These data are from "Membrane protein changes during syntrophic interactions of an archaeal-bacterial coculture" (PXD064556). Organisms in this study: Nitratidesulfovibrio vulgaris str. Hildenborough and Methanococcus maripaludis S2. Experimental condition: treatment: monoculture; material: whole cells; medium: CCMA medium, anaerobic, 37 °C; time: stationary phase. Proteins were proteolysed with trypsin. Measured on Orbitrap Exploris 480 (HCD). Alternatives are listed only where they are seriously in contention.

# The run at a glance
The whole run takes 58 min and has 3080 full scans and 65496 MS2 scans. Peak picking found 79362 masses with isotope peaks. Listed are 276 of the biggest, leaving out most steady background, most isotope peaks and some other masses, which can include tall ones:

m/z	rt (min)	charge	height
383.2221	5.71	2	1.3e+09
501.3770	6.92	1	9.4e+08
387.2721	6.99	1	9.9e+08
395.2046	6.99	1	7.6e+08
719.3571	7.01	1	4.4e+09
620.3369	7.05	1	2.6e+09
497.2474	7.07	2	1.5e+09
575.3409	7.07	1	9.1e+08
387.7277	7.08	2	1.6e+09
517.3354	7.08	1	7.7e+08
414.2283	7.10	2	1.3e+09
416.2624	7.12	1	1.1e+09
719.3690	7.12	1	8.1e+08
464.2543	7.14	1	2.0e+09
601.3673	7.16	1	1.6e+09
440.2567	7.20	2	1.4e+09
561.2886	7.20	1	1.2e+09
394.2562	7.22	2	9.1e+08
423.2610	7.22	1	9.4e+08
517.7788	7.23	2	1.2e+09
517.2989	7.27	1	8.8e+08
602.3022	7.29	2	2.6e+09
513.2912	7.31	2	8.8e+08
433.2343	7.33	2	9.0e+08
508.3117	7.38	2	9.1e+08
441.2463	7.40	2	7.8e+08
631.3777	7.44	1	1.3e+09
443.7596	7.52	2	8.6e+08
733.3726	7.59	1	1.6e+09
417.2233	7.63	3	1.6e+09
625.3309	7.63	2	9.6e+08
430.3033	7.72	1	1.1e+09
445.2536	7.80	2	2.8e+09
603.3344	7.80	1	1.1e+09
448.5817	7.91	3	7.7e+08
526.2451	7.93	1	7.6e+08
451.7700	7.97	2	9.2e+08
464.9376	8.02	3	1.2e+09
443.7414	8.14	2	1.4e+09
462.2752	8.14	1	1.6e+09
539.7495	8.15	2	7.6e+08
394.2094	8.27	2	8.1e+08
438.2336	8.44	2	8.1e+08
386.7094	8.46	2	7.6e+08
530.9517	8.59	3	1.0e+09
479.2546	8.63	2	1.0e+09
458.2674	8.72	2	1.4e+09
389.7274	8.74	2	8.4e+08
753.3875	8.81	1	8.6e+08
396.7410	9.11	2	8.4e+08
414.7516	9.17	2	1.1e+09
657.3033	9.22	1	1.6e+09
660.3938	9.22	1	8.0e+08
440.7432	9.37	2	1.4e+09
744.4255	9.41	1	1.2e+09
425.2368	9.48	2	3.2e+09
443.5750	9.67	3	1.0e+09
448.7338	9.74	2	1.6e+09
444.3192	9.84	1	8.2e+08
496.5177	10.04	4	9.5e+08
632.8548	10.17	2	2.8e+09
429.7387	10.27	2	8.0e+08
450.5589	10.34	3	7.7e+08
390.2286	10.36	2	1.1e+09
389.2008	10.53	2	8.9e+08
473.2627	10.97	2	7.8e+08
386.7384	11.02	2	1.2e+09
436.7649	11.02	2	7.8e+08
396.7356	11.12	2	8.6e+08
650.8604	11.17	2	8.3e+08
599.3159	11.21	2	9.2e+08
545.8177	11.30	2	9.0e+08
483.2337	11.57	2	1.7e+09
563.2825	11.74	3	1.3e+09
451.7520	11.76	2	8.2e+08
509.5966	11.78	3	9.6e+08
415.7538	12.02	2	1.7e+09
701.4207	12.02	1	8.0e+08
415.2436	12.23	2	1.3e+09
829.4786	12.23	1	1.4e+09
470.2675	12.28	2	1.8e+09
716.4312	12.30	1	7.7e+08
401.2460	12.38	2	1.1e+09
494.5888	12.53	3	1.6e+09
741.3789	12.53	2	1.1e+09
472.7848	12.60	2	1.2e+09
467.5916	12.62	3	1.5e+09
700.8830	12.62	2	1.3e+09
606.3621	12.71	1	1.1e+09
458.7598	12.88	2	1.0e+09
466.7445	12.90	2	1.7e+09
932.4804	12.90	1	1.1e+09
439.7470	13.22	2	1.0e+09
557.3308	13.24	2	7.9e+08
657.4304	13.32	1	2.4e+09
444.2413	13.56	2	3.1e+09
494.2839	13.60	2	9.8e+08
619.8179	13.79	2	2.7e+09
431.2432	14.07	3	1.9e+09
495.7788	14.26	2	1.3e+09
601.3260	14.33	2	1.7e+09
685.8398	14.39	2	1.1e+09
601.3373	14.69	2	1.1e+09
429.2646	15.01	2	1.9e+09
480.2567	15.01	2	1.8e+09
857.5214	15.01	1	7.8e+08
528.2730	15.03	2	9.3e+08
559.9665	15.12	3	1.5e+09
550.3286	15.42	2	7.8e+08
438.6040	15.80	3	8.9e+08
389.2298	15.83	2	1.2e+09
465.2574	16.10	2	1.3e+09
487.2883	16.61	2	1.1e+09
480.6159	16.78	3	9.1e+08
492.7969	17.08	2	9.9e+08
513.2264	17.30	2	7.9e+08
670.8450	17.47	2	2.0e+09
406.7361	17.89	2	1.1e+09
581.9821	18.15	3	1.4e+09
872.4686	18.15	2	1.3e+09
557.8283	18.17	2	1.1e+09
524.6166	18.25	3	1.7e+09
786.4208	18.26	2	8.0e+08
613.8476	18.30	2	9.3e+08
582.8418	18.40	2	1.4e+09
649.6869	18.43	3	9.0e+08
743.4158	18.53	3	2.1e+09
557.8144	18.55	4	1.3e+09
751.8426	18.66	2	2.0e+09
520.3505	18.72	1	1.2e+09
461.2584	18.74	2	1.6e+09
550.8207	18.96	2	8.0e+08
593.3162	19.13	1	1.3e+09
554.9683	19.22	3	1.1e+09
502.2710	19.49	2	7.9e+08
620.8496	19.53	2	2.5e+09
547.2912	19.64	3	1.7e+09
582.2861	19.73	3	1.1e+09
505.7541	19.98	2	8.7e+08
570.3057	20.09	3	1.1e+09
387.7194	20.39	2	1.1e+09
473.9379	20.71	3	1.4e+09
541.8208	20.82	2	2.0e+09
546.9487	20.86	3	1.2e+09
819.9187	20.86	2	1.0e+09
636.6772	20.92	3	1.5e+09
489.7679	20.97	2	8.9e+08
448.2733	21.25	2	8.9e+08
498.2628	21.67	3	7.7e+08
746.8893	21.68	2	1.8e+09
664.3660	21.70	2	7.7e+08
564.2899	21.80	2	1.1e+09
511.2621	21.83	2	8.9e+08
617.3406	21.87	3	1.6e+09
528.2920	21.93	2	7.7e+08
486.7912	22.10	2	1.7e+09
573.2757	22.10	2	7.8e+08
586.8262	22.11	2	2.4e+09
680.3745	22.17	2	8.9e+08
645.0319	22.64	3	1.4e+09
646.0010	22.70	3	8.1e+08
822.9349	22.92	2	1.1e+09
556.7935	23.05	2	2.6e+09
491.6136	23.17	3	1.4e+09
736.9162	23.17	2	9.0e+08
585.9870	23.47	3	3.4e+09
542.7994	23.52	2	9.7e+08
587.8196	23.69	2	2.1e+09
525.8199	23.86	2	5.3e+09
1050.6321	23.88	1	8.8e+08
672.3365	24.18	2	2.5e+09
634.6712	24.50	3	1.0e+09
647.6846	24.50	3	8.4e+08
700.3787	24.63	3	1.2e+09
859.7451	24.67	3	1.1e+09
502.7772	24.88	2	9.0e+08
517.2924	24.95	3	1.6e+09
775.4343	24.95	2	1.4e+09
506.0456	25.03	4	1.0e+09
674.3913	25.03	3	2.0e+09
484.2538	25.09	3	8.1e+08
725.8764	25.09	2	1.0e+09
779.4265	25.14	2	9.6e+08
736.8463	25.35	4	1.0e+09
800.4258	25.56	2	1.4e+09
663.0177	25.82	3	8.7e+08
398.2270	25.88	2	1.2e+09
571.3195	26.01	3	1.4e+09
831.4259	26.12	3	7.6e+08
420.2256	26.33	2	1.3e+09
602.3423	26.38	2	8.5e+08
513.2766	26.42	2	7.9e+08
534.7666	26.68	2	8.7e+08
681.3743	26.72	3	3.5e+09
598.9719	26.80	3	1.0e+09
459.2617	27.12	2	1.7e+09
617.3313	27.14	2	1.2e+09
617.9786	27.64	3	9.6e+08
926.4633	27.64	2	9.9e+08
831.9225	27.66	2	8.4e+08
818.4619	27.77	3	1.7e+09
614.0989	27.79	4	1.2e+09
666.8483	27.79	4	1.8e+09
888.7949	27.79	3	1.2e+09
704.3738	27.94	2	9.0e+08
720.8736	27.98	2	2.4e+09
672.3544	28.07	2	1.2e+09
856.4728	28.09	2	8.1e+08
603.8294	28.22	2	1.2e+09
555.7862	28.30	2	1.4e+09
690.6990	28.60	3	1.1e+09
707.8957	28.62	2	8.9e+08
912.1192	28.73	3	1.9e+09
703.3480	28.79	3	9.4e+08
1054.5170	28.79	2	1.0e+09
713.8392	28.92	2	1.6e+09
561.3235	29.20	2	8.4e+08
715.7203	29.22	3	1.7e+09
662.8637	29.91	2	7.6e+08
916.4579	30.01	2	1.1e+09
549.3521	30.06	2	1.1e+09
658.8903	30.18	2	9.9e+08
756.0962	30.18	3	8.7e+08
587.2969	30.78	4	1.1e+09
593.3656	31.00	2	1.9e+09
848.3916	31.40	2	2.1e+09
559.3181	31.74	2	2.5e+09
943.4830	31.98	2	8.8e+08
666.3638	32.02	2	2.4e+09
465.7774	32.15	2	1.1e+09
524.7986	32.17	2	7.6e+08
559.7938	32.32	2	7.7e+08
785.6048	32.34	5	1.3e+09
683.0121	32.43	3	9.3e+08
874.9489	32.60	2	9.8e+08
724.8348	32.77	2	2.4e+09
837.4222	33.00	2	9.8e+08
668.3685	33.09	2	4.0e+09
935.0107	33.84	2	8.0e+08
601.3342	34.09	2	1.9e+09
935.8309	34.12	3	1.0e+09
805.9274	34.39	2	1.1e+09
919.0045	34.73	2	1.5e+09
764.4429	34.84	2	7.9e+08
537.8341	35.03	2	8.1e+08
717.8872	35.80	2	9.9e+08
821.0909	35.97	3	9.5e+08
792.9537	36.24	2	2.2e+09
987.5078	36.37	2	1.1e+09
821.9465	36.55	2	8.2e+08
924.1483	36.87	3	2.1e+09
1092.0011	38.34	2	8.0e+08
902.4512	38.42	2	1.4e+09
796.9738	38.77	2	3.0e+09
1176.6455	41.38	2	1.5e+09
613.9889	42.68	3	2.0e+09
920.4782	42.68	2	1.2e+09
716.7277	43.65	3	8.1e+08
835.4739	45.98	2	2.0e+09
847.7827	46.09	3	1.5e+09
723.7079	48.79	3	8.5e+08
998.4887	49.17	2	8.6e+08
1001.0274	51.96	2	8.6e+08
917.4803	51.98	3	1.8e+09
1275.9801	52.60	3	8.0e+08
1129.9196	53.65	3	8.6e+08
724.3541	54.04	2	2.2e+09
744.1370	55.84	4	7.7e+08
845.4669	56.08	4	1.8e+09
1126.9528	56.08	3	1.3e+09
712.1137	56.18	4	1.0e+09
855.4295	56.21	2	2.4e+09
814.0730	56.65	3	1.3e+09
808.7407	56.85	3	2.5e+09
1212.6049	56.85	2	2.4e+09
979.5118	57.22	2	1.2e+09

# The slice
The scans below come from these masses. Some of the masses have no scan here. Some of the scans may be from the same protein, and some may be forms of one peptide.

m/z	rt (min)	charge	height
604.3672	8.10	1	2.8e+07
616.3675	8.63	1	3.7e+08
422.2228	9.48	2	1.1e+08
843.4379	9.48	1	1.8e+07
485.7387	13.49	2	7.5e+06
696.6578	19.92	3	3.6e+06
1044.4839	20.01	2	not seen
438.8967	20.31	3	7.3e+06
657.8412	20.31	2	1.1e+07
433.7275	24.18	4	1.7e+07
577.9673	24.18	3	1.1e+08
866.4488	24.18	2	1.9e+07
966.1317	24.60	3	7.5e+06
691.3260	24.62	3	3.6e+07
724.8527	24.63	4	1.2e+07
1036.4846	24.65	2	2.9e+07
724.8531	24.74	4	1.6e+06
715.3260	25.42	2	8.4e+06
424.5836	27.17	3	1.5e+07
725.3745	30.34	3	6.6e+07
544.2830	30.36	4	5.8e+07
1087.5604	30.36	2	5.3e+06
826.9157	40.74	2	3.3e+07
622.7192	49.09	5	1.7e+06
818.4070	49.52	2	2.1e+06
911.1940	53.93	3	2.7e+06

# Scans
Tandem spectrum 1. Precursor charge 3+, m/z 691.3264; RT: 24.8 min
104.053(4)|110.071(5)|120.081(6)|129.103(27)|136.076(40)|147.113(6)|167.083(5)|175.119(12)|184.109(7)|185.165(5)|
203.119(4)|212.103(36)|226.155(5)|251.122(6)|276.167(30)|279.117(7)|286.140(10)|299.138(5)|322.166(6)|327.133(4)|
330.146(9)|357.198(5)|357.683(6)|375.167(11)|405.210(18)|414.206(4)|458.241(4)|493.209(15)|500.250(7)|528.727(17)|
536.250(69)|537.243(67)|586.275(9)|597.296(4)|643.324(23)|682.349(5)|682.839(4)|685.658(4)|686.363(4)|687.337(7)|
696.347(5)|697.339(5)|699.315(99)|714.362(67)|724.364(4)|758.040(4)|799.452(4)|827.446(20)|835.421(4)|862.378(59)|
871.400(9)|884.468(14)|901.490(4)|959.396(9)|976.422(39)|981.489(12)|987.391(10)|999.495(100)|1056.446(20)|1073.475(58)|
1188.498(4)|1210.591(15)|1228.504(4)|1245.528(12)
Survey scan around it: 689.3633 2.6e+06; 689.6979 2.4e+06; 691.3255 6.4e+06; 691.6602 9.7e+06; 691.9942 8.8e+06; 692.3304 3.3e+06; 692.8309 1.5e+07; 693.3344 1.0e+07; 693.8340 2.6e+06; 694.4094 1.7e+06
Candidates:
* KPMTQGALGDPNYYMETR (almost certain)
Peak annotations: b10 999.495, y5 699.315, y4 536.250, b7 714.362, y8^2+ 537.243, y6 862.378, y8 1073.475, imm. Y 136.076, y7 976.422, int(PN) 212.103, y2 276.167, b6 643.324, y8-17 1056.446, b8 827.446, y3 405.210, y8-17^2+ 528.727, b12 1210.591, b9 884.468, b10-18 981.489, y1 175.119, y10 1245.528, int(PNY) 375.167, int(LGD) 286.140, y7-17 959.396, b13^2+ 687.337, int(PN-28) 184.109, b10^2+ 500.250, b7^2+ 357.683, b6^2+ 322.166, b7-17 697.339, b3 357.198, int(YY-28) 299.138, b2 226.155, b7-18 696.347, y10-17 1228.504, b4 458.241, int(YY) 327.133, a8 799.452, y9 1188.498, a7 686.363, imm. M 104.053

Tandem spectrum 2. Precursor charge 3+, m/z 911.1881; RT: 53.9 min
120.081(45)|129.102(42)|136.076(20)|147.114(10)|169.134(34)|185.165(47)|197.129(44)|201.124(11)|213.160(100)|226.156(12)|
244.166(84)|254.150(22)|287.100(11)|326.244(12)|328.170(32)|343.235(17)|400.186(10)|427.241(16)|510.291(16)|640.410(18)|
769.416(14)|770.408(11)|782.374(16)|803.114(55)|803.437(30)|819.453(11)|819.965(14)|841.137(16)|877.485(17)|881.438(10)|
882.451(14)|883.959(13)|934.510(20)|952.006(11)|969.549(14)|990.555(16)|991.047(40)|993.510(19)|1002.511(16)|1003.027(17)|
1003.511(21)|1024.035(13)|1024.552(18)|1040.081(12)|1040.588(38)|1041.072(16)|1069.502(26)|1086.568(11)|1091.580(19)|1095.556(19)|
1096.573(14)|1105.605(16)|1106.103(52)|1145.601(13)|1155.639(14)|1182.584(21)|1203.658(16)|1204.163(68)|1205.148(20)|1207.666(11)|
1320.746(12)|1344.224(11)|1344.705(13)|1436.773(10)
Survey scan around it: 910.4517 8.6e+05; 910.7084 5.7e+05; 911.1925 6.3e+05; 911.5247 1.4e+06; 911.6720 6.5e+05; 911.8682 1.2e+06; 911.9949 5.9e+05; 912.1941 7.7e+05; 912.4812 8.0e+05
Candidates:
* VLLPVMVNLDGFILTHTVEPVTVPK (almost certain)
Peak annotations: b2 213.160, y2 244.166, a2 185.165, imm. F 120.081, y1-18 129.102, int(PVM) 328.170, y6 640.410, y3 343.235, y22^2+ 1203.658, int(PVMV) 427.241, y20^2+ 1105.605, y18^2+ 990.555, y9 969.549, y20-18^2+ 1096.573, y2-18 226.156, b3 326.244, y12 1320.746, y19^2+ 1040.081, y11 1207.666, y15^2+ 819.453, y1 147.114, int(NLDG) 400.186
Probable second peptide in the scan: DVILSIIGMVGADGATYK/2 at m/z 911.98, with y8 782.374, y9 881.438, y11 1069.502, y12 1182.584

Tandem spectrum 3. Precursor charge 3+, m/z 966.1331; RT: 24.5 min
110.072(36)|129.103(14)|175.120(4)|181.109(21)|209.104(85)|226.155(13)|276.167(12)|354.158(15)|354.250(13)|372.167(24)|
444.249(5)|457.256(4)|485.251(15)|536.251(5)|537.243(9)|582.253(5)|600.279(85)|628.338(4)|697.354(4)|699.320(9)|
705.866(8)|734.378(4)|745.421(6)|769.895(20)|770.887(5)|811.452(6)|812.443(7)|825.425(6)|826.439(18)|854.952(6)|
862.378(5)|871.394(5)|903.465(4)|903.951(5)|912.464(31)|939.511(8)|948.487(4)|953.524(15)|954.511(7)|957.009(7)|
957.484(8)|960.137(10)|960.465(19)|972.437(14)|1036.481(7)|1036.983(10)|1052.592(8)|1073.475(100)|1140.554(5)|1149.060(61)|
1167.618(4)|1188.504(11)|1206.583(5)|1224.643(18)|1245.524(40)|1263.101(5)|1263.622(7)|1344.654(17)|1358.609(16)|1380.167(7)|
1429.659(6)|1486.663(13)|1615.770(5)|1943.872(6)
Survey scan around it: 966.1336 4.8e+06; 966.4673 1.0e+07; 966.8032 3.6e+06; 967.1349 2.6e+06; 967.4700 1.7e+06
Compared with scan 1, this peptide measures about 824.42 Da heavier. Shared peaks include that scan's y2, y4, y5, y6, y8, y8^2+, y9 and y10. Moved by the same mass, divided by the ion's charge: scan 1's b6^2+ to 734.378 (b13^2+ here), b7^2+ to 769.895 (b14^2+ here), b10^2+ to 912.464 (b17^2+ here).
Candidates:
* HAYLDPKKPMTQGALGDPNYYMETR (almost certain)
Peak annotations: y8 1073.475, b2 209.104, b5 600.279, y20^2+ 1149.060, y10 1245.524, imm. H 110.072, b17^2+ 912.464, b3 372.167, a2 181.109, b14^2+ 769.895, parent-17^3+ 960.465, b15^2+ 826.439, y23^2+ 1344.654, y11 1358.609, b3-18 354.158, b8 953.524, b4 485.251, y17^2+ 972.437, y13 1486.663, int(PK) 226.155, int(PKK) 354.250, y2 276.167, y9 1188.504, y18^2+ isotope 1036.983, parent-18^3+ 960.137, y5 699.320, y8^2+ 537.243, b12^2+ 705.866, y24^2+ 1380.167, y18^2+ 1036.481, y17 1943.872, b7 825.425, y12 1429.659, b16^2+ 854.952, y20-17^2+ 1140.554, y21^2+ 1206.583, y6 862.378, y22^2+ 1263.101, y4 536.251, b17-17^2+ 903.951, b17-18^2+ 903.465, b13^2+ 734.378, y1 175.120, a4 457.256, b12-17^2+ 697.354

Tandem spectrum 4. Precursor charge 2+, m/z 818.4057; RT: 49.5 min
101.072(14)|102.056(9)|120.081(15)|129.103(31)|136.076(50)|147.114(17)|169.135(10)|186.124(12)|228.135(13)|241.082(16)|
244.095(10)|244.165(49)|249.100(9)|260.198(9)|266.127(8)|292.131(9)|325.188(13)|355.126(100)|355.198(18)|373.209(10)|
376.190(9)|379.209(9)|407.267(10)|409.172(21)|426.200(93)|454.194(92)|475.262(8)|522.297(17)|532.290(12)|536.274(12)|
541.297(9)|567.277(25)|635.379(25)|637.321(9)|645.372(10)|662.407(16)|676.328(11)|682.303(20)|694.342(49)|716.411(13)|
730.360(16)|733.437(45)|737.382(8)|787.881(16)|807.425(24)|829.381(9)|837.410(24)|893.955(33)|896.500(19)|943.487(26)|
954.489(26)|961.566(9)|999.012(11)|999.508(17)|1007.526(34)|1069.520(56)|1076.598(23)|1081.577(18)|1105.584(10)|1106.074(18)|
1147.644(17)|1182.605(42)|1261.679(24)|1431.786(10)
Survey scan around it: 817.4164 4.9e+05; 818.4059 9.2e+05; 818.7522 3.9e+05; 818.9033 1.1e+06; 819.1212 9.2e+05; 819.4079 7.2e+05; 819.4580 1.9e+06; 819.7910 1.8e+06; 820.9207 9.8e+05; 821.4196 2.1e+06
Candidates:
* (-17.03)-QENVLDFIGTYEPK (about even)
* (-17.03)-QENVIDFIGTYEPK (about even)
Peak annotations (top candidate): b3 355.126, a4 426.200, b4 454.194, y9 1069.520, imm. Y 136.076, y6 694.342, y2 244.165, y10 1182.605, y1-18 129.103, y8 954.489, b5 567.277, y7 807.425, b6 682.303, y3-18 355.198, y1 147.114, b2 241.082, imm. F 120.081, imm. Q 101.072, y4 536.274, y6-18 676.328, int(EN) 244.095, y3 373.209, imm. E 102.056, y5 637.321, int(LDF) 376.190, b7 829.381

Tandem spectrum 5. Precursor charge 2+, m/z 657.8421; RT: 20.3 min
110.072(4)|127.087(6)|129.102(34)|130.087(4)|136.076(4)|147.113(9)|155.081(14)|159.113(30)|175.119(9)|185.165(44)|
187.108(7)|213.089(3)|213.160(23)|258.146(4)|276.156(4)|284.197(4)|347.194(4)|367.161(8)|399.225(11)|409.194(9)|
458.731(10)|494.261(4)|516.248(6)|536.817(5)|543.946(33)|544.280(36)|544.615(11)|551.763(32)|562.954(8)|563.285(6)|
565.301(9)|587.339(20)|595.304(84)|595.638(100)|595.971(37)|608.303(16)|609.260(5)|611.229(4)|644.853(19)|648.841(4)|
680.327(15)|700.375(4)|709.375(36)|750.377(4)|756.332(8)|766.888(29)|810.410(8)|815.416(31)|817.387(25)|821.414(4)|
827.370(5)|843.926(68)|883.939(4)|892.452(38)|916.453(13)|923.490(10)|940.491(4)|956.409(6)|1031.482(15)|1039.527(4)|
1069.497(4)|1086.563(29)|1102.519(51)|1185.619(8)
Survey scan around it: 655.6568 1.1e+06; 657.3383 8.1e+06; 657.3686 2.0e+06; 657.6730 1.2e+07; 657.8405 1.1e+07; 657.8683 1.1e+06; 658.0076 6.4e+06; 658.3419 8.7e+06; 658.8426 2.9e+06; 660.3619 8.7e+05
Candidates:
* VIADVHDAFAEK (almost certain)
Peak annotations: y10 1102.519, a2 185.165, y1-18 129.102, y10^2+ 551.763, y7 817.387, b2 213.160, y11^2+ 608.303, y9 1031.482, y6 680.327, y8 916.453, b4 399.225, y8^2+ 458.731, y1 147.113, y7^2+ 409.194, y5 565.301, y9^2+ 516.248, y3 347.194, b10 1039.527, y1-17 130.087, y2 276.156, y2-18 258.146, b7 750.377, b8 821.414, parent-18^2+ 648.841, y4 494.261, imm. H 110.072, b3 284.197

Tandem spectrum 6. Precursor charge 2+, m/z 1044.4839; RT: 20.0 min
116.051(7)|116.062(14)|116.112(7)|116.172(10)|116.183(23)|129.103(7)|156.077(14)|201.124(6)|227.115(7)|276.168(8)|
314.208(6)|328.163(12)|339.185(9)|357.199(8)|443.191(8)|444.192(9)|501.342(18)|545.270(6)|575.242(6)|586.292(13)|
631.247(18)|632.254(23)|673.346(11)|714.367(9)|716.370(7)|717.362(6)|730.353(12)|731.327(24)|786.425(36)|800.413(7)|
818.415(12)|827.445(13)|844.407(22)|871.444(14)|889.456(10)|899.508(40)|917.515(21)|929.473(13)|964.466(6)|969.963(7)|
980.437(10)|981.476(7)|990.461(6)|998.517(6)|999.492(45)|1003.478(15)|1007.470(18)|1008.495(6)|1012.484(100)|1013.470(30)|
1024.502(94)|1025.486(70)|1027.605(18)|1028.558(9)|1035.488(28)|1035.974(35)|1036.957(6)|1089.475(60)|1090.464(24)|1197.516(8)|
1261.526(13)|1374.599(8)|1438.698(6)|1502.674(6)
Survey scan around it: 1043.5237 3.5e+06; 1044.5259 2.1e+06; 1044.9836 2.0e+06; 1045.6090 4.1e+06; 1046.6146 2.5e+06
Compared with scan 1, the neutral mass is about 16.00 Da heavier. The peaks in common include scan 1's b3, b7, b8, b10 and y2. Shifted by that mass: that scan's y8 to 1089.475, y10 to 1261.526.
Candidates:
* KPMTQGALGDPNYYM(+15.99)ETR (highly likely)
Peak annotations: parent-64^2+ 1012.484, y8 1089.475, b10 999.492, parent-17^2+ 1035.974, parent-18^2+ 1035.488, b8 827.445, b5 586.292, y10 1261.526, y17^2+ 980.437, b7 714.367, b3-18 339.185, b3 357.199, y2 276.168, y11 1374.599, y10-64 1197.516, b10-18 981.476, y13 1502.674

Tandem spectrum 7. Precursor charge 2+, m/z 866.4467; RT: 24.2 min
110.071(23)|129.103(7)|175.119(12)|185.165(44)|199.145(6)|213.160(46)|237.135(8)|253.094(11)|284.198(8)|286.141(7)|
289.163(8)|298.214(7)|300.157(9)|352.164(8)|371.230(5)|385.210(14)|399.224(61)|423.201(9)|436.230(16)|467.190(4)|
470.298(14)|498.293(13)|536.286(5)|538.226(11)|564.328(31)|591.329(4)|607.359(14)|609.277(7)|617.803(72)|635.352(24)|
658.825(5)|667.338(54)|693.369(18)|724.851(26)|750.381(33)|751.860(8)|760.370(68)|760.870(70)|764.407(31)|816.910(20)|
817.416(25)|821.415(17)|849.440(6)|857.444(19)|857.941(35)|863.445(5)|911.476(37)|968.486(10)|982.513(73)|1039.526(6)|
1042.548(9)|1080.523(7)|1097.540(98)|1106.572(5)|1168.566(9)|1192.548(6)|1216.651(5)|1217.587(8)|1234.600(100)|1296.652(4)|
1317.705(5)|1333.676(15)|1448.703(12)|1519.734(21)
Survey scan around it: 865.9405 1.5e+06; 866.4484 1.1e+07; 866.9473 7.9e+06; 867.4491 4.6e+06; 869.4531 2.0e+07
Against scan 5, this peptide measures about 417.21 Da heavier. The peaks in common include that scan's b2, b3, b4, b7, b8 and b10. Shifted by that mass: scan 5's y1 to 564.328 (y4 here), y2 to 693.369 (y5 here), y3 to 764.407 (y6 here), y4 to 911.476 (y7 here), y5 to 982.513 (y8 here).
Candidates:
* VIADVHDAFAEKFNR (almost certain)
Peak annotations: y10 1234.600, y9 1097.540, y8 982.513, y10^2+ 617.803, y13^2+ isotope 760.870, y13^2+ 760.370, b4 399.224, y11^2+ 667.338, b2 213.160, a2 185.165, y7 911.476, parent-17^2+ 857.941, b7 750.381, y6 764.407, y4 564.328, y12^2+ 724.851, y14^2+ isotope 817.416, b6 635.352, imm. H 110.071, y13 1519.734, y14^2+ 816.910, parent-18^2+ 857.444, y5 693.369, b8 821.415, y3 436.230, y11 1333.676, a5 470.298, a6 607.359, b5 498.293, y12 1448.703, y1 175.119, int(HD) 253.094, b9 968.486, int(IAD) 300.157, b11 1168.566, int(ADVH) 423.201, int(VH) 237.135, b3 284.198, y13-17^2+ 751.860, int(DVH) 352.164, y2 289.163, y9-17 1080.523, int(ADV) 286.141, b10 1039.526, a4 371.230, y11-17^2+ 658.825, b12 1296.652, int(DVHD) 467.190

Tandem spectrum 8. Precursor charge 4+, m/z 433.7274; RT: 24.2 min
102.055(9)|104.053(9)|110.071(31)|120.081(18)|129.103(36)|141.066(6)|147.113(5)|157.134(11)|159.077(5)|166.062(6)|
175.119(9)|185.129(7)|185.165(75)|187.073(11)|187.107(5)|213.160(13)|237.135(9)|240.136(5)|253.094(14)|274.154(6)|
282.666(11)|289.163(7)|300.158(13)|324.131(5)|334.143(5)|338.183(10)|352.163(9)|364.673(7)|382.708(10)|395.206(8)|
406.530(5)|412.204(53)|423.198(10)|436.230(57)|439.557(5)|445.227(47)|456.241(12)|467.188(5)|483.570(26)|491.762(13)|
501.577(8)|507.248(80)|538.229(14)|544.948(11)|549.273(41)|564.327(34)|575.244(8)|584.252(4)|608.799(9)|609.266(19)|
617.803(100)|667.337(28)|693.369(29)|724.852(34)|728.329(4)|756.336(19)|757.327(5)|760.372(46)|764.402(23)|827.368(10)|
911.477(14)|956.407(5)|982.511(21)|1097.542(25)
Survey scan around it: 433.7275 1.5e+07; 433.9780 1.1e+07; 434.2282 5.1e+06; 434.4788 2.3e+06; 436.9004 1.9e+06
Same neutral mass as scan 7, at another charge and at about the same time. The peaks in common include that scan's y6, y7, y8, y9, y10^2+, y11^2+, y12^2+ and y13^2+.
Candidates:
* VIADVHDAFAEKFNR (almost certain)
Peak annotations: y10^2+ 617.803, y13^3+ 507.248, a2 185.165, y3 436.230, y10^3+ 412.204, y11^3+ 445.227, y13^2+ 760.372, y9^2+ 549.273, y12^2+ 724.852, y4 564.327, imm. H 110.071, y5 693.369, y11^2+ 667.337, y12^3+ 483.570, y9 1097.542, y6 764.402, y8 982.511, imm. F 120.081, int(HD) 253.094, y7 911.477, y8^2+ 491.762, b2 213.160, int(IAD) 300.158, y7^2+ 456.241, int(IA-28) 157.134, y4^2+ 282.666, int(AD) 187.073, y14^3+ 544.948, y6^2+ 382.708, y5-18^2+ 338.183, int(ADVH) 423.198, imm. E 102.055, int(VH) 237.135, y10-18^2+ 608.799, y1 175.119, int(DVH) 352.163, y2 289.163, int(IA) 185.129, y4-17^2+ 274.154, int(AD-28) 159.077, int(DAF) 334.143, int(DVHD) 467.188, int(HDA) 324.131

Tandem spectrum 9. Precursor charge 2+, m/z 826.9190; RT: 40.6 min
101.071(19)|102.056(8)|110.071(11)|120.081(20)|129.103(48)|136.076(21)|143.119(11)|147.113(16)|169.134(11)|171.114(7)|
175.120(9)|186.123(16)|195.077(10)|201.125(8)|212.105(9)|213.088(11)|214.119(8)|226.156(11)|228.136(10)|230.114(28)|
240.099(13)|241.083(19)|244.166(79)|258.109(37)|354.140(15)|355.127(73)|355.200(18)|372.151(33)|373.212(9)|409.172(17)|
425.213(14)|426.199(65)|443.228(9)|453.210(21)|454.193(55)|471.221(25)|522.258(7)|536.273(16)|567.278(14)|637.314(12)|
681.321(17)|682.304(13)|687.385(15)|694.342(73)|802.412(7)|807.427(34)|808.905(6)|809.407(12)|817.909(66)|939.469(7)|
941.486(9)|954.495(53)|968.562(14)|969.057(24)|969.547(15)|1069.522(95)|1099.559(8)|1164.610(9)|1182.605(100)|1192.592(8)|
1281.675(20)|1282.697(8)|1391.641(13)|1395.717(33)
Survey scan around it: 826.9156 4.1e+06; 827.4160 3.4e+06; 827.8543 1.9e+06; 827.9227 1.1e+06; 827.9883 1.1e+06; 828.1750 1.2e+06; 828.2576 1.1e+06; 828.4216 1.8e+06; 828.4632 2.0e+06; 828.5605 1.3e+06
Candidates:
* QENVLDFIGTYEPK (about even)
* QENVIDFIGTYEPK (about even)
Peak annotations (top candidate): y10 1182.605, y9 1069.522, y2 244.166, b3-17 355.127, y6 694.342, parent-18^2+ 817.909, b4-17 454.193, y8 954.495, y1-18 129.103, b2 258.109, y7 807.427, b3 372.151, y12 1395.717, a2 230.114, b4 471.221, imm. Y 136.076, b4-18 453.210, y11 1281.675, imm. F 120.081, b2-17 241.083, a1 101.071, y3-18 355.200, b6-18 681.321, y1 147.113, int(NV-28) 186.123, y4 536.273, b3-18 354.140, b5-17 567.278, b6-17 682.304, b12-18 1391.641, b2-18 240.099, y2-18 226.156, int(IG-28) 143.119, a4 443.228, y3 373.212, int(NV) 214.119, imm. E 102.056, int(IG) 171.114

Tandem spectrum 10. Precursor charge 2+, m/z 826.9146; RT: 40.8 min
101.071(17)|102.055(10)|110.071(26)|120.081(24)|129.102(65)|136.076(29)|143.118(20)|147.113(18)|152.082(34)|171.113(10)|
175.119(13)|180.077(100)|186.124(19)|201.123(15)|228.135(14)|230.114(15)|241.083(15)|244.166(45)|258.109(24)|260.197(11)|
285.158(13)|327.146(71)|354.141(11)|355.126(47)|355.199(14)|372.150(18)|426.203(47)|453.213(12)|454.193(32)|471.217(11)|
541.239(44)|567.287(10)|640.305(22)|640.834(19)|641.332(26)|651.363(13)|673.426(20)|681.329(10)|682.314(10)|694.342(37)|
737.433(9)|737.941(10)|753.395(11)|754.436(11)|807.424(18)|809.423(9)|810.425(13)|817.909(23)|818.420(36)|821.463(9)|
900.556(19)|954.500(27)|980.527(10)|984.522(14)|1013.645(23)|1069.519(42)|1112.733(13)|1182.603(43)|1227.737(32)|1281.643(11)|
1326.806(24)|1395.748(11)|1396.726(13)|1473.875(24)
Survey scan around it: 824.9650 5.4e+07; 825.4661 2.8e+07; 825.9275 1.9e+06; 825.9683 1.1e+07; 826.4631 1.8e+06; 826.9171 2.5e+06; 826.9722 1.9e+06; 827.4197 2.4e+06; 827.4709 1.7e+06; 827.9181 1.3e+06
Candidates:
* QENVLDFIGTYEPK (about even)
* QENVIDFIGTYEPK (about even)
Peak annotations (top candidate): y1-18 129.102, b3-17 355.126, y2 244.166, y10 1182.603, y9 1069.519, y6 694.342, b4-17 454.193, imm. Y 136.076, y8 954.500, y11^2+ 641.332, b2 258.109, imm. F 120.081, parent-18^2+ 817.909, y1 147.113, b3 372.150, y7 807.424, a1 101.071, a2 230.114, b2-17 241.083, y3-18 355.199, b4-18 453.213, b4 471.217, b3-18 354.141, b6-18 681.329, b5-17 567.287, b6-17 682.314, imm. E 102.055

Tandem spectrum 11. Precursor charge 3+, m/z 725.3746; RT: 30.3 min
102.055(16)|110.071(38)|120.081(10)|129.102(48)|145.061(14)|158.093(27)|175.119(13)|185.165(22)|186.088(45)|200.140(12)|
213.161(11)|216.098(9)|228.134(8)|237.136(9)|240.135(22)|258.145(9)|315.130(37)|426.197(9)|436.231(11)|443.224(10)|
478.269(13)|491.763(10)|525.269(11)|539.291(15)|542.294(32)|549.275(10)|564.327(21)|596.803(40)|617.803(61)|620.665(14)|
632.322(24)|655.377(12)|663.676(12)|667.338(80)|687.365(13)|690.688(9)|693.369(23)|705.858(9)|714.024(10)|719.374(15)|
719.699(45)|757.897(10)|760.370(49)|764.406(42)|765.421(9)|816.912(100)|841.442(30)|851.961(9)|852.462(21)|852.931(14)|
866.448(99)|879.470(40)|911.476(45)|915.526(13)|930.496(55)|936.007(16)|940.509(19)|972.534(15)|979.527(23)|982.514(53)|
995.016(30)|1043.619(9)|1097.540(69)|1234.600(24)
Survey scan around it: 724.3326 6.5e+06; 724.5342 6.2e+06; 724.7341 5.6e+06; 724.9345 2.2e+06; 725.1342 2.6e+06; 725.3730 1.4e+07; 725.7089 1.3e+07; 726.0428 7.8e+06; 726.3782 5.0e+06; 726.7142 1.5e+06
Against scan 8, this peptide measures about 442.22 Da heavier. The peaks in common include that scan's y7, y8, y8^2+, y9, y9^2+, y10^2+, y11^2+ and y13^2+. Shifted by that mass: that scan's b2 to 655.377 (b6 here).
Candidates:
* NAEKVIADVHDAFAEKFNR (almost certain)
Peak annotations: y14^2+ 816.912, y15^2+ 866.448, y11^2+ 667.338, y9 1097.540, y10^2+ 617.803, y16^2+ 930.496, y8 982.514, y13^2+ 760.370, b2 186.088, parent-17^3+ 719.699, y7 911.476, y6 764.406, b11^2+ 596.803, imm. H 110.071, b3 315.130, b5 542.294, b8 841.442, y17^2+ 995.016, a2 158.093, y10 1234.600, b12^2+ 632.322, y5 693.369, int(VI-28) 185.165, int(EK-18) 240.135, y4 564.327, b9 940.509, imm. E 102.055, parent-18^3+ 719.374, b10^2+ 539.291, y16^3+ 620.665, y1 175.119, b6 655.377, y17^3+ 663.676, b5-17 525.269, y3 436.231, int(VI) 213.161, b4 443.224, imm. F 120.081, y9^2+ 549.275, y8^2+ 491.763, b4-17 426.197, int(VH) 237.136, b13^2+ 705.858, int(EK) 258.145

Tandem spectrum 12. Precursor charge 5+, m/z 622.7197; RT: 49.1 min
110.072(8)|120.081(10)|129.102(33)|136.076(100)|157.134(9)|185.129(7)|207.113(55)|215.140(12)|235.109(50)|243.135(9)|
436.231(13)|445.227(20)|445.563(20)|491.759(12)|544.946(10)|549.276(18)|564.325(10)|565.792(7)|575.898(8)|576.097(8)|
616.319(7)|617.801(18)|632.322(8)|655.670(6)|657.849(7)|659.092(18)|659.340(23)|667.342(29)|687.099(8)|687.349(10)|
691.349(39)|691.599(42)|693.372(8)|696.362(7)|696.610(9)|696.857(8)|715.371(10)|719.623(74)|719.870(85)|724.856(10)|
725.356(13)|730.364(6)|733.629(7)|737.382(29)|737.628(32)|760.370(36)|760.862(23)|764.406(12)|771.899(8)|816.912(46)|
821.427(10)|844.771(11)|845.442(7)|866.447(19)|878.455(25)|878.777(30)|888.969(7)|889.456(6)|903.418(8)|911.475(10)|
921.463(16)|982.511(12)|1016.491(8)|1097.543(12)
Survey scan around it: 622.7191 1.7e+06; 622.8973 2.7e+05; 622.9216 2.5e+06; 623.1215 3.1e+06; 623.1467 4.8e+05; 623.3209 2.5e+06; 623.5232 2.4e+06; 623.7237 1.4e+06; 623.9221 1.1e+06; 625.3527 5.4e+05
Against scan 11, this peptide measures about 935.46 Da heavier. The peaks in common include that scan's y8^2+, y9, y9^2+, y10^2+, y11^2+, y13^2+, y14^2+ and y15^2+.
Candidates:
* YAIETAMRNAEKVIADVHDAFAEKFNR (almost certain)
Peak annotations: imm. Y 136.076, a2 207.113, b2 235.109, y14^2+ 816.912, y13^2+ 760.370, y11^2+ 667.342, y23^3+ 878.455, y11^3+ isotope 445.563, y11^3+ 445.227, y15^2+ 866.447, y10^2+ 617.801, y9^2+ 549.276, y24^3+ 921.463, y12^2+ isotope 725.356, y3 436.231, y8 982.511, y9 1097.543, y8^2+ 491.759, int(IE-28) 215.140, y6 764.406, y22^3+ 844.771, y18^3+ 687.349, imm. F 120.081, y4 564.325, y7 911.475, y12^2+ 724.856, y14^3+ 544.946, int(IE) 243.135, int(AI-28) 157.134, imm. H 110.072, y5 693.372, y25^5+ isotope 576.097, y25^5+ 575.898, int(AI) 185.129, b13-18^2+ 730.364

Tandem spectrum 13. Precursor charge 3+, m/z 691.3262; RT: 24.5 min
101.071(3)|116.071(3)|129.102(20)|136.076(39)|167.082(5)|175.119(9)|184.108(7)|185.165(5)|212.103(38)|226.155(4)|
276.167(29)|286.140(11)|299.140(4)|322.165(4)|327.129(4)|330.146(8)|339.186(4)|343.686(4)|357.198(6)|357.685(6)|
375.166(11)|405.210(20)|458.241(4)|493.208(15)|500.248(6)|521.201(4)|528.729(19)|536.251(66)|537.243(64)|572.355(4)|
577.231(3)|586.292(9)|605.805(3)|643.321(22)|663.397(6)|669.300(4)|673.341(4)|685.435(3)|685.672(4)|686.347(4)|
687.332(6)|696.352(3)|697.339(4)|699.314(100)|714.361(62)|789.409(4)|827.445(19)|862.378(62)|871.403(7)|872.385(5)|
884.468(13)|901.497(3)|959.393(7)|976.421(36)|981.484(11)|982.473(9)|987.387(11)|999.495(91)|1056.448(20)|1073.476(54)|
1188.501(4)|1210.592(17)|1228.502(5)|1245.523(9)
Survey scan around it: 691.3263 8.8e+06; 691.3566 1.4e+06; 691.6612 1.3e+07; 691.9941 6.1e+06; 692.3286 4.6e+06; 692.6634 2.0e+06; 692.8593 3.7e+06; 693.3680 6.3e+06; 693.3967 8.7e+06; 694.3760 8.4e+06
The same precursor as scan 1 and at about the same time. Shared peaks include that scan's y4, y5, y6, y7, y8, y8^2+, y9 and y10.
Candidates:
* KPMTQGALGDPNYYMETR (almost certain)
Peak annotations: y5 699.314, b10 999.495, y4 536.251, y8^2+ 537.243, y6 862.378, b7 714.361, y8 1073.476, imm. Y 136.076, int(PN) 212.103, y7 976.421, y2 276.167, b6 643.321, y8-17 1056.448, y3 405.210, y8-17^2+ 528.729, b8 827.445, b12 1210.592, b9 884.468, int(LGD) 286.140, b10-18 981.484, int(PNY) 375.166, y1 175.119, y10 1245.523, b10-17 982.473, int(PMT) 330.146, y7-17 959.393, int(PN-28) 184.108, b3 357.198, b10^2+ 500.248, b7^2+ 357.685, b13^2+ 687.332, y10-17 1228.502, b7-17 697.339, b2 226.155, y9 1188.501, b6^2+ 322.165, b3-18 339.186, int(DPN) 327.129, b4 458.241, imm. Q 101.071, b7-18 696.352, b12^2+ 605.805

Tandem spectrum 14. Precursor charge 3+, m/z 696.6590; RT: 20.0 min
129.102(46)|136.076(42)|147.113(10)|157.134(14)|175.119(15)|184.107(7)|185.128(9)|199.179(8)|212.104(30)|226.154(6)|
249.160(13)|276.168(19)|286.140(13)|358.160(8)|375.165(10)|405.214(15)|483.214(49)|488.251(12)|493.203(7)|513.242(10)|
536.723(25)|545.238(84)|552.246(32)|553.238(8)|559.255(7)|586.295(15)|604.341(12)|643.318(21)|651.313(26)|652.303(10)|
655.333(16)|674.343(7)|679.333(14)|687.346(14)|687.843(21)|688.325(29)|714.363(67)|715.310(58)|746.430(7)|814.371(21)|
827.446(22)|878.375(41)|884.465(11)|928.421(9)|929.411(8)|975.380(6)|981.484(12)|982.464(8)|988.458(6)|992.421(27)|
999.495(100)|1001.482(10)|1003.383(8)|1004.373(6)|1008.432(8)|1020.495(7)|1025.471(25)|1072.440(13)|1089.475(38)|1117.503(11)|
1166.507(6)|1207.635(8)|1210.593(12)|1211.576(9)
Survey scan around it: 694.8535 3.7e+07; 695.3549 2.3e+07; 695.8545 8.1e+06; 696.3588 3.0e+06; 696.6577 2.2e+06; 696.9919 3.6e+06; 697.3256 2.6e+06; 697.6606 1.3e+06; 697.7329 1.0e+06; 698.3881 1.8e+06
Same neutral mass as scan 6, in a different charge state and at about the same time. The peaks in common include that scan's b5, b7, b8, b10, y2 and y8.
Candidates:
* KPMTQGALGDPNYYM(+15.99)ETR (almost certain)
Peak annotations: b10 999.495, y8^2+ 545.238, b7 714.363, y5 715.310, imm. Y 136.076, y6 878.375, y8 1089.475, y4 552.246, int(PN) 212.104, y7 992.421, y5-64 651.313, y8-64 1025.471, y8-17^2+ 536.723, b8 827.446, b6 643.318, y6-64 814.371, y2 276.168, y1 175.119, b5 586.295, y3 405.214, int(AL-28) 157.134, y8-17 1072.440, int(LGD) 286.140, b10-18 981.484, b12 1210.593, y4-64 488.251, b9 884.465, y8-64^2+ 513.242, int(PNY) 375.165, int(AL) 185.128, y7-64 928.421, b10-17 982.464, y5^2+ 358.160, int(PN-28) 184.107, b2 226.154, y7-17 975.380

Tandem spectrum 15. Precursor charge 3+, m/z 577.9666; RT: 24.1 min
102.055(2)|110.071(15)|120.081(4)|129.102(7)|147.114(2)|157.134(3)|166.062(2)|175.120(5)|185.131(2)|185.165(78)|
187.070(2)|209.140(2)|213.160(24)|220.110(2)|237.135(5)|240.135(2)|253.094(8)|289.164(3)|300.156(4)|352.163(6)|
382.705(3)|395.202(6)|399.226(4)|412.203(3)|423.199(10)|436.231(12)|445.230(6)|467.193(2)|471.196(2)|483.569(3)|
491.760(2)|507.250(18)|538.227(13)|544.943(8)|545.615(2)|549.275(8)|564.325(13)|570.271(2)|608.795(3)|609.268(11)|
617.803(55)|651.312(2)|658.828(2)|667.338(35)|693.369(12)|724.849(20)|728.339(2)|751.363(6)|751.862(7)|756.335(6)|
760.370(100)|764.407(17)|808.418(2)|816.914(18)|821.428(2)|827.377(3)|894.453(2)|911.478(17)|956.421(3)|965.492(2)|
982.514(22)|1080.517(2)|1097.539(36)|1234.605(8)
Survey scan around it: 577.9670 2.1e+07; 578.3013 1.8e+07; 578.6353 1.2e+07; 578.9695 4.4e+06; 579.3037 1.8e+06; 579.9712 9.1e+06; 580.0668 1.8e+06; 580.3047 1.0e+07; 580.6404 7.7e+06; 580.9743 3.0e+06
Same neutral mass as scan 7, at another charge and at about the same time. The peaks in common include scan 7's y8, y9, y10, y10^2+, y11^2+, y12^2+, y13^2+ and y14^2+.
Candidates:
* VIADVHDAFAEKFNR (almost certain)
Peak annotations: y13^2+ 760.370, a2 185.165, y10^2+ 617.803, y9 1097.539, y11^2+ 667.338, b2 213.160, y8 982.514, y12^2+ 724.849, y14^2+ 816.914, y13^3+ 507.250, y6 764.407, y7 911.478, imm. H 110.071, y4 564.325, y5 693.369, y3 436.231, int(ADVH) 423.199, y9^2+ 549.275, y14^3+ 544.943, int(HD) 253.094, y10 1234.605, y13-17^2+ 751.862, int(DVH) 352.163, y13-18^2+ 751.363, int(VH) 237.135, y1 175.120, int(IAD) 300.156, b4 399.226, imm. F 120.081, y10-18^2+ 608.795, y12^3+ 483.569, y2 289.164, y6^2+ 382.705, int(AD) 187.070, int(DVHD) 467.193, y9-17 1080.517, y8^2+ 491.760, y11-17^2+ 658.828, y8-17 965.492, b8 821.428, y7-17 894.453, int(VH-28) 209.140, imm. E 102.055

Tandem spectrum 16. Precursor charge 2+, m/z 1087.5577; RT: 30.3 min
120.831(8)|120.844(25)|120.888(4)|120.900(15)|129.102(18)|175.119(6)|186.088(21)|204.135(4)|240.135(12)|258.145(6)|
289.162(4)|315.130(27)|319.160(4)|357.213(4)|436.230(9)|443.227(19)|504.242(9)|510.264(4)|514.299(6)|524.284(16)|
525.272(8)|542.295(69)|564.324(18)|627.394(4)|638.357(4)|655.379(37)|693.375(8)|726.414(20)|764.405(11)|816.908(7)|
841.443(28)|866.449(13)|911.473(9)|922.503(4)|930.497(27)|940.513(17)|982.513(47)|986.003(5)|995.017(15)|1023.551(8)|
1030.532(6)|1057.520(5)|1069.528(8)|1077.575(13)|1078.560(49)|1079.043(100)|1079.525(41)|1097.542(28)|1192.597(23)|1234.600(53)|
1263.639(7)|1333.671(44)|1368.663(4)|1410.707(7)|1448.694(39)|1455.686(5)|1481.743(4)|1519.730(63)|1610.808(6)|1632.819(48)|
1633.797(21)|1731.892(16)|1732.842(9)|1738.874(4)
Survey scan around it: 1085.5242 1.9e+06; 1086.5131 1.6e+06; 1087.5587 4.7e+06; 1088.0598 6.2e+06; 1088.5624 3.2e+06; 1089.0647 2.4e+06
Same neutral mass as scan 11, in a different charge state and at about the same time. Recurring here: scan 11's y7, y8, y9, y10, y14^2+, y15^2+, y16^2+ and y17^2+.
Candidates:
* NAEKVIADVHDAFAEKFNR (almost certain)
Peak annotations: parent-17^2+ 1079.043, b5 542.295, y13 1519.730, y10 1234.600, parent-18^2+ 1078.560, y14 1632.819, y8 982.513, y11 1333.671, y9-18 1079.525, y12 1448.694, b6 655.379, b8 841.443, y9 1097.542, b3 315.130, y16^2+ 930.497, b11 1192.597, b2 186.088, b7 726.414, b4 443.227, y4 564.324, b9 940.513, b5-18 524.284, y15 1731.892, y17^2+ 995.017, b10 1077.575, y15^2+ 866.449, int(EK-18) 240.135, y6 764.405, y7 911.473, y3 436.230, b5-17 525.272, y5 693.375, b13 1410.707, b12 1263.639, y14^2+ 816.908, a5 514.299, y1 175.119, y18^2+ 1030.532, int(EK) 258.145, y17-18^2+ 986.003, y2 289.162, b14 1481.743, int(EKV) 357.213, b6-17 638.357, b9-18 922.503, b16 1738.874

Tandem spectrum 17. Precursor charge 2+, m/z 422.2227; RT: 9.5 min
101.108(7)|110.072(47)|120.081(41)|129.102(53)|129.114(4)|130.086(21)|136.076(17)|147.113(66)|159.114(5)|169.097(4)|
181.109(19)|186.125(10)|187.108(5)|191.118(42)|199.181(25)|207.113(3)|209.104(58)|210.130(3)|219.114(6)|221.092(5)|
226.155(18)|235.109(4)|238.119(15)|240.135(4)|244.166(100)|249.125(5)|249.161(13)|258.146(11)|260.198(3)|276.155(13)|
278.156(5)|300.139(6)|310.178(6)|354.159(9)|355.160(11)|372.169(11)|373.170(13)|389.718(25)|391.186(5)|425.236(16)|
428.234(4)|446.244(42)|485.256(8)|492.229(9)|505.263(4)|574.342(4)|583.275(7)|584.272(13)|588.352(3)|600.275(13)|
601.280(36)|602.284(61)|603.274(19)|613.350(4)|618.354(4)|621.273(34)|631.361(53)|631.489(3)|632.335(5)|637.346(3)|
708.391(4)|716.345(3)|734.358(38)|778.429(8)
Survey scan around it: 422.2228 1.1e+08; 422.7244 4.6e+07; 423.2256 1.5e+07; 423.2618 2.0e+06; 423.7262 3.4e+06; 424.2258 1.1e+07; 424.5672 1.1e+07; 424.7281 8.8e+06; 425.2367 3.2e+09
Against scan 3, this peptide measures about 2052.95 Da lighter. Shared peaks include scan 3's b2, b3, b4 and b5.
Candidates:
* HAYLDPK (highly likely)
Peak annotations: y2 244.166, y1 147.113, b2 209.104, y1-18 129.102, imm. H 110.072, y1-17 130.086, a2 181.109, y2-18 226.155, imm. Y 136.076, b5 600.275, b3 372.169, b3-18 354.159, b4 485.256, imm. K 101.108

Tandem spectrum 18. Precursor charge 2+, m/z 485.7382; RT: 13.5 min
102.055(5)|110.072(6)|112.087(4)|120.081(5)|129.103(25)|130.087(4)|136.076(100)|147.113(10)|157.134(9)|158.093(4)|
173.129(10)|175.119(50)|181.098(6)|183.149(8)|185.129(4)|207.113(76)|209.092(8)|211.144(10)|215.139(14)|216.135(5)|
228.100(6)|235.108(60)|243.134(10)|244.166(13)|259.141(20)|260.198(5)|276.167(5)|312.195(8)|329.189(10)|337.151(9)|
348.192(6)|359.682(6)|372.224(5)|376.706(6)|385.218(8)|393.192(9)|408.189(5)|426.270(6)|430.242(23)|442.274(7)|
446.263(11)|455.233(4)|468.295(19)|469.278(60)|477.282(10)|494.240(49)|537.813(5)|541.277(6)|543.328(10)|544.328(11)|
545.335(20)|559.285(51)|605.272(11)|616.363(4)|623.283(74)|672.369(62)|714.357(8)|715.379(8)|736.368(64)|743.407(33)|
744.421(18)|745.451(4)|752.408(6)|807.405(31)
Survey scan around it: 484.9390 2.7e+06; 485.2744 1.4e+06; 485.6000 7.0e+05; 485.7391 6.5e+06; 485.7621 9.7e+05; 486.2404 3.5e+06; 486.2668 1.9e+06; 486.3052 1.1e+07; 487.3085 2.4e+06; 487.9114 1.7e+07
Candidates:
* YAIETAM(+15.99)R (almost certain)
Peak annotations: imm. Y 136.076, a2 207.113, y5 623.283, y6 736.368, y6-64 672.369, b2 235.108, y5-64 559.285, y1 175.119, y4 494.240, y7-64 743.407, y7 807.405, y4-64 430.242, int(IE-28) 215.139, y5-18 605.272, int(IE) 243.134, int(AI-28) 157.134, y3 393.192, b3 348.192, y6-18^2+ 359.682, imm. E 102.055, imm. R-17 112.087, int(AI) 185.129, y1-17 158.093

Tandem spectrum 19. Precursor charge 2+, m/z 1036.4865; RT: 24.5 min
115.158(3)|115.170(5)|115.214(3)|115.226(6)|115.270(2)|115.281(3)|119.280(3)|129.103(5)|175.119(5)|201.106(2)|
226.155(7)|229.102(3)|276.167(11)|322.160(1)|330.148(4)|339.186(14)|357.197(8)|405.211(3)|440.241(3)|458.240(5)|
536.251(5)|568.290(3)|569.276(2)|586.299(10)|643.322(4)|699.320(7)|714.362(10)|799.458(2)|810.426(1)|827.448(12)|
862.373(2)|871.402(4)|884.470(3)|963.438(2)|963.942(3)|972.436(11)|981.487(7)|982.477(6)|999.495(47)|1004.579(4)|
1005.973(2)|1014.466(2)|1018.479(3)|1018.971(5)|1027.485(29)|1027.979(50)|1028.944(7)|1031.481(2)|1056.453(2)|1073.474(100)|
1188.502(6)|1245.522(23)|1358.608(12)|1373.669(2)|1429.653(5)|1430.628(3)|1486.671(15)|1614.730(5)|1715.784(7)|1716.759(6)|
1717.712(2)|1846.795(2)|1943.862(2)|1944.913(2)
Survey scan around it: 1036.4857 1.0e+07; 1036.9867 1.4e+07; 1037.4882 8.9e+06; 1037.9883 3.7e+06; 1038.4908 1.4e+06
The same neutral mass as scan 1, in a different charge state and at about the same time. Shared peaks include that scan's y2, y3, y4, y5, y6, y8, y9 and y10.
Candidates:
* KPMTQGALGDPNYYMETR (almost certain)
Peak annotations: y8 1073.474, parent-17^2+ 1027.979, b10 999.495, parent-18^2+ 1027.485, y10 1245.522, y13 1486.671, b3-18 339.186, b8 827.448, y11 1358.608, y2 276.167, y17^2+ 972.436, b7 714.362, b5 586.299, b3 357.197, b2 226.155, b10-18 981.487, y5 699.320, y15 1715.784, b10-17 982.477, y9 1188.502, b4 458.240, y12 1429.653, y1 175.119, y14 1614.730, y4 536.251, int(PMT) 330.148, b6 643.322, b4-18 440.241, b9 884.470, int(PM) 229.102, y3 405.211, b5-18 568.290, y17-18^2+ isotope 963.942, y16 1846.795, b5-17 569.276, y8-17 1056.453, y6 862.373, y17-18^2+ 963.438, int(PM-28) 201.106, b13 1373.669, y17 1943.862, b8-17 810.426

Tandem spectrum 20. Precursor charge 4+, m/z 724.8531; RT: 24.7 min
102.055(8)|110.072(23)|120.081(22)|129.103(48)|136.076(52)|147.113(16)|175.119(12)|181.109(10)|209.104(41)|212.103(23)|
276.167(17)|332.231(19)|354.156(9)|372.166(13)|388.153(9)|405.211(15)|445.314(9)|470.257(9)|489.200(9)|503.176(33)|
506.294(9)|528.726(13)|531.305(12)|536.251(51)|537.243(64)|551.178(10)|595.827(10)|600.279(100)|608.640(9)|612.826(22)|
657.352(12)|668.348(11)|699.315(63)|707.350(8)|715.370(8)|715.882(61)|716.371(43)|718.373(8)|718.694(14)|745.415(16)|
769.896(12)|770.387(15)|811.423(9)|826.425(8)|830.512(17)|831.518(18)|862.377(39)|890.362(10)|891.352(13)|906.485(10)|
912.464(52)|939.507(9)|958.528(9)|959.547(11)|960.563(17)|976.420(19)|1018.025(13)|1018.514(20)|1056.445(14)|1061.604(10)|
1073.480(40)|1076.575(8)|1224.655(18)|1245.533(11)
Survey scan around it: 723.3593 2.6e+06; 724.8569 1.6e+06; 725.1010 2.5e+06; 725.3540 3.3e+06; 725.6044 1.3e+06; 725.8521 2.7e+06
Same neutral mass as scan 3, in a different charge state and at about the same time. The peaks in common include scan 3's y1, y2, y4, y5, y6, y8, y8^2+ and y10.
Candidates:
* HAYLDPKKPMTQGALGDPNYYMETR (almost certain)
Peak annotations: b5 600.279, y8^2+ 537.243, y5 699.315, imm. Y 136.076, b17^2+ 912.464, y4 536.251, b2 209.104, y8 1073.480, y6 862.377, int(PN) 212.103, imm. H 110.072, y7 976.420, y2 276.167, y3 405.211, y8-17 1056.445, b3 372.166, y8-17^2+ 528.726, b14^2+ 769.896, y1 175.119, y10 1245.533, a2 181.109, b3-18 354.156, b17^3+ 608.640, imm. E 102.055

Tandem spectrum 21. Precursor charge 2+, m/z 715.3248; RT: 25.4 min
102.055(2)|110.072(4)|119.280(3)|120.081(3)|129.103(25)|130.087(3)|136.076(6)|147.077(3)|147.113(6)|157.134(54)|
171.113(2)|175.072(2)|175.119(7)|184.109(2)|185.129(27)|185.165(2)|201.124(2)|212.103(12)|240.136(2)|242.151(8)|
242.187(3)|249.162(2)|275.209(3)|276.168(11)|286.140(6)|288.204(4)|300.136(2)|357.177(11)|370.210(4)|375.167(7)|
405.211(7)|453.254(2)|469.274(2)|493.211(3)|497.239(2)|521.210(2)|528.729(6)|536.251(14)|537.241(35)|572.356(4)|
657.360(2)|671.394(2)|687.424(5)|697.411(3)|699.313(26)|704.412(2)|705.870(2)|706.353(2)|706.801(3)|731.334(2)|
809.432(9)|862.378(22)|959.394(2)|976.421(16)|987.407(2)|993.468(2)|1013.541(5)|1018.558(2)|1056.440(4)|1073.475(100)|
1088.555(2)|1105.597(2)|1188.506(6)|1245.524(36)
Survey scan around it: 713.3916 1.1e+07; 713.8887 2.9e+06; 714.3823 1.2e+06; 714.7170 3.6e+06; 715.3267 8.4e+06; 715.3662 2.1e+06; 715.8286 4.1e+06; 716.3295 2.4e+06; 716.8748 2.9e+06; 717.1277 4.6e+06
Relative to scan 13, this peptide measures about 642.32 Da lighter. The peaks in common include scan 13's y4, y5, y6, y7, y8, y8^2+, y9 and y10. Moved by the same mass: that scan's b8 to 185.129 (b2 here), b9 to 242.151 (b3 here), b10 to 357.177 (b4 here).
Candidates:
* ALGDPNYYMETR (almost certain)
Peak annotations: y8 1073.475, a2 157.134, y10 1245.524, y8^2+ 537.241, b2 185.129, y5 699.313, y6 862.378, y7 976.421, y4 536.251, int(PN) 212.103, y2 276.168, b4 357.177, b3 242.151, y1 175.119, y3 405.211, int(PNY) 375.167, imm. Y 136.076, int(LGD) 286.140, y8-17^2+ 528.729, y9 1188.506, y8-17 1056.440, int(PN-28) 184.109, y7-17 959.394, imm. E 102.055, b7 731.334, int(LG) 171.113

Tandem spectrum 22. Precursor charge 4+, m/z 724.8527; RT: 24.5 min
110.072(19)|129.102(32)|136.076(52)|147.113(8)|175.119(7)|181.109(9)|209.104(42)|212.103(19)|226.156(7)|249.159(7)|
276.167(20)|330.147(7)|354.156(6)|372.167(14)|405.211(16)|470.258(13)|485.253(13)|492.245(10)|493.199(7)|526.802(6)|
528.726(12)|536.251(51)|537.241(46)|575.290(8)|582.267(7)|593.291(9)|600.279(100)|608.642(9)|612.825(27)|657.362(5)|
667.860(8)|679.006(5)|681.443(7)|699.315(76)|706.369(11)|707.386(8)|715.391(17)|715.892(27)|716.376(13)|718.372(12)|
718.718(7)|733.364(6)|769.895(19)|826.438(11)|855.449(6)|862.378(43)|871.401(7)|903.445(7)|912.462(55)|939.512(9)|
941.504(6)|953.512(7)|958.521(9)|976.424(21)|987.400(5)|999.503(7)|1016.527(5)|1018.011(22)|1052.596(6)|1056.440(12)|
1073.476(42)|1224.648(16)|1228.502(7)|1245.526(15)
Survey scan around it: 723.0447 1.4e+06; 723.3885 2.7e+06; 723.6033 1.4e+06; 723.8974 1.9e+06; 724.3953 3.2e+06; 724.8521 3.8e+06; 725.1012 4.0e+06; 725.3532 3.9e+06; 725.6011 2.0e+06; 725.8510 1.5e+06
Same precursor as scan 20 and at about the same time. Recurring here: scan 20's y3, y4, y5, y6, y7, y8, y8^2+ and y10.
Candidates:
* HAYLDPKKPMTQGALGDPNYYMETR (almost certain)
Peak annotations: b5 600.279, y5 699.315, b17^2+ 912.462, imm. Y 136.076, y4 536.251, y8^2+ 537.241, y6 862.378, y8 1073.476, b2 209.104, b19^2+ 1018.011, y7 976.424, y2 276.167, b14^2+ 769.895, imm. H 110.072, int(PN) 212.103, y3 405.211, y10 1245.526, b3 372.167, b4 485.253, y8-17 1056.440, y8-17^2+ 528.726, b15^2+ 826.438, a2 181.109, b17^3+ 608.642, y1 175.119, b5-18 582.267, int(PMT) 330.147, int(PK) 226.156, y10-17 1228.502, b3-18 354.156, b20^3+ 733.364, b19^3+ 679.006

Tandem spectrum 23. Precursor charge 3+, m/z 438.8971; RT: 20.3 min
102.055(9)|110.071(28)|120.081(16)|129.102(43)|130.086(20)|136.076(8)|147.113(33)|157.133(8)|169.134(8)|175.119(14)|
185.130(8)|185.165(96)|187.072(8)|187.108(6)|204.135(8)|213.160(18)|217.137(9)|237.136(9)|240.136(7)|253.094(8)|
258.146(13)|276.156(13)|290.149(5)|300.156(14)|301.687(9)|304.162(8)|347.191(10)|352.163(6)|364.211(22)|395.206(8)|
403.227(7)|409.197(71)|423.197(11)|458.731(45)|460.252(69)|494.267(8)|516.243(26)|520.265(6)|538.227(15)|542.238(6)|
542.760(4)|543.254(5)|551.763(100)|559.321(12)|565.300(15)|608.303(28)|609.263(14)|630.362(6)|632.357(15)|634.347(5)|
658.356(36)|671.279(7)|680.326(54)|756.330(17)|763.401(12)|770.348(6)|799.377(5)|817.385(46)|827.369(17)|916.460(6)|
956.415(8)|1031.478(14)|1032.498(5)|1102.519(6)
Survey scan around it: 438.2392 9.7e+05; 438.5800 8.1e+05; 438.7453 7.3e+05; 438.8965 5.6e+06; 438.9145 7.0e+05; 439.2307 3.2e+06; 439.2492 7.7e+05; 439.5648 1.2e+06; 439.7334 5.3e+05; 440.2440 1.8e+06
Same neutral mass as scan 5, in a different charge state and at about the same time. Shared peaks include that scan's y7^2+, y8, y8^2+, y9, y9^2+, y10, y10^2+ and y11^2+.
Candidates:
* VIADVHDAFAEK (almost certain)
Peak annotations: y10^2+ 551.763, a2 185.165, y7^2+ 409.197, y6 680.326, y7 817.385, y8^2+ 458.731, y1-18 129.102, y1 147.113, y11^2+ 608.303, imm. H 110.071, y9^2+ 516.243, y1-17 130.086, b2 213.160, imm. F 120.081, y5 565.300, int(IAD) 300.156, y9 1031.478, y2-18 258.146, y2 276.156, int(ADVH) 423.197, y3 347.191, int(VH) 237.136, imm. E 102.055, int(HD) 253.094, int(IA) 185.130, int(AD) 187.072, int(IA-28) 157.133, y4 494.267, y8 916.460, b10^2+ 520.265, int(DVH) 352.163, y10 1102.519, int(AFA) 290.149, y10-17^2+ 543.254, y7-18 799.377, y10-18^2+ 542.760

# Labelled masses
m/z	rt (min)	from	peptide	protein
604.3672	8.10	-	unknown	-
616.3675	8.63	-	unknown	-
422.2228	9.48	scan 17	HAYLDPK	porA
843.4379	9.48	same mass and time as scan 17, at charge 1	HAYLDPK	porA
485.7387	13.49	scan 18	YAIETAM(+15.99)R	porA
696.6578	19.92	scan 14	KPMTQGALGDPNYYM(+15.99)ETR	porA
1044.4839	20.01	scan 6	KPMTQGALGDPNYYM(+15.99)ETR	porA
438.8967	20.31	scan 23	VIADVHDAFAEK	porA
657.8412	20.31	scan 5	VIADVHDAFAEK	porA
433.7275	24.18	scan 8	VIADVHDAFAEKFNR	porA
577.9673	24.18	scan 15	VIADVHDAFAEKFNR	porA
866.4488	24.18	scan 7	VIADVHDAFAEKFNR	porA
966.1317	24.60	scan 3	HAYLDPKKPMTQGALGDPNYYMETR	porA
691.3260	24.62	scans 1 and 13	KPMTQGALGDPNYYMETR	porA
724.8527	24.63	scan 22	HAYLDPKKPMTQGALGDPNYYMETR	porA
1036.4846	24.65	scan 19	KPMTQGALGDPNYYMETR	porA
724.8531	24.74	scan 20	HAYLDPKKPMTQGALGDPNYYMETR	porA
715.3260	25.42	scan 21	ALGDPNYYMETR	porA
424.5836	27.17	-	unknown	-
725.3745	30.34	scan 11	NAEKVIADVHDAFAEKFNR	porA
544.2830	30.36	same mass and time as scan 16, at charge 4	NAEKVIADVHDAFAEKFNR	porA
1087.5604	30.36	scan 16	NAEKVIADVHDAFAEKFNR	porA
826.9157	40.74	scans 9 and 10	QENVLDFIGTYEPK (I or L uncertain)	porA
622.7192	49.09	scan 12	YAIETAMRNAEKVIADVHDAFAEKFNR	porA
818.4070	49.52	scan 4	(-17.03)-QENVLDFIGTYEPK (I or L uncertain)	porA
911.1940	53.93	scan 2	VLLPVMVNLDGFILTHTVEPVTVPK	porA

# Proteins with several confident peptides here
- Scans 1, 2, 3, 4, 5, 6, 7, 8, 9, 10, 11, 12, 13, 14, 15, 16, 17, 18, 19, 20, 21, 22 and 23: 11 peptides of Pyruvate synthase subunit PorA (porA, Q6LX47). These scans cover residues 159-249 of its 387 residues.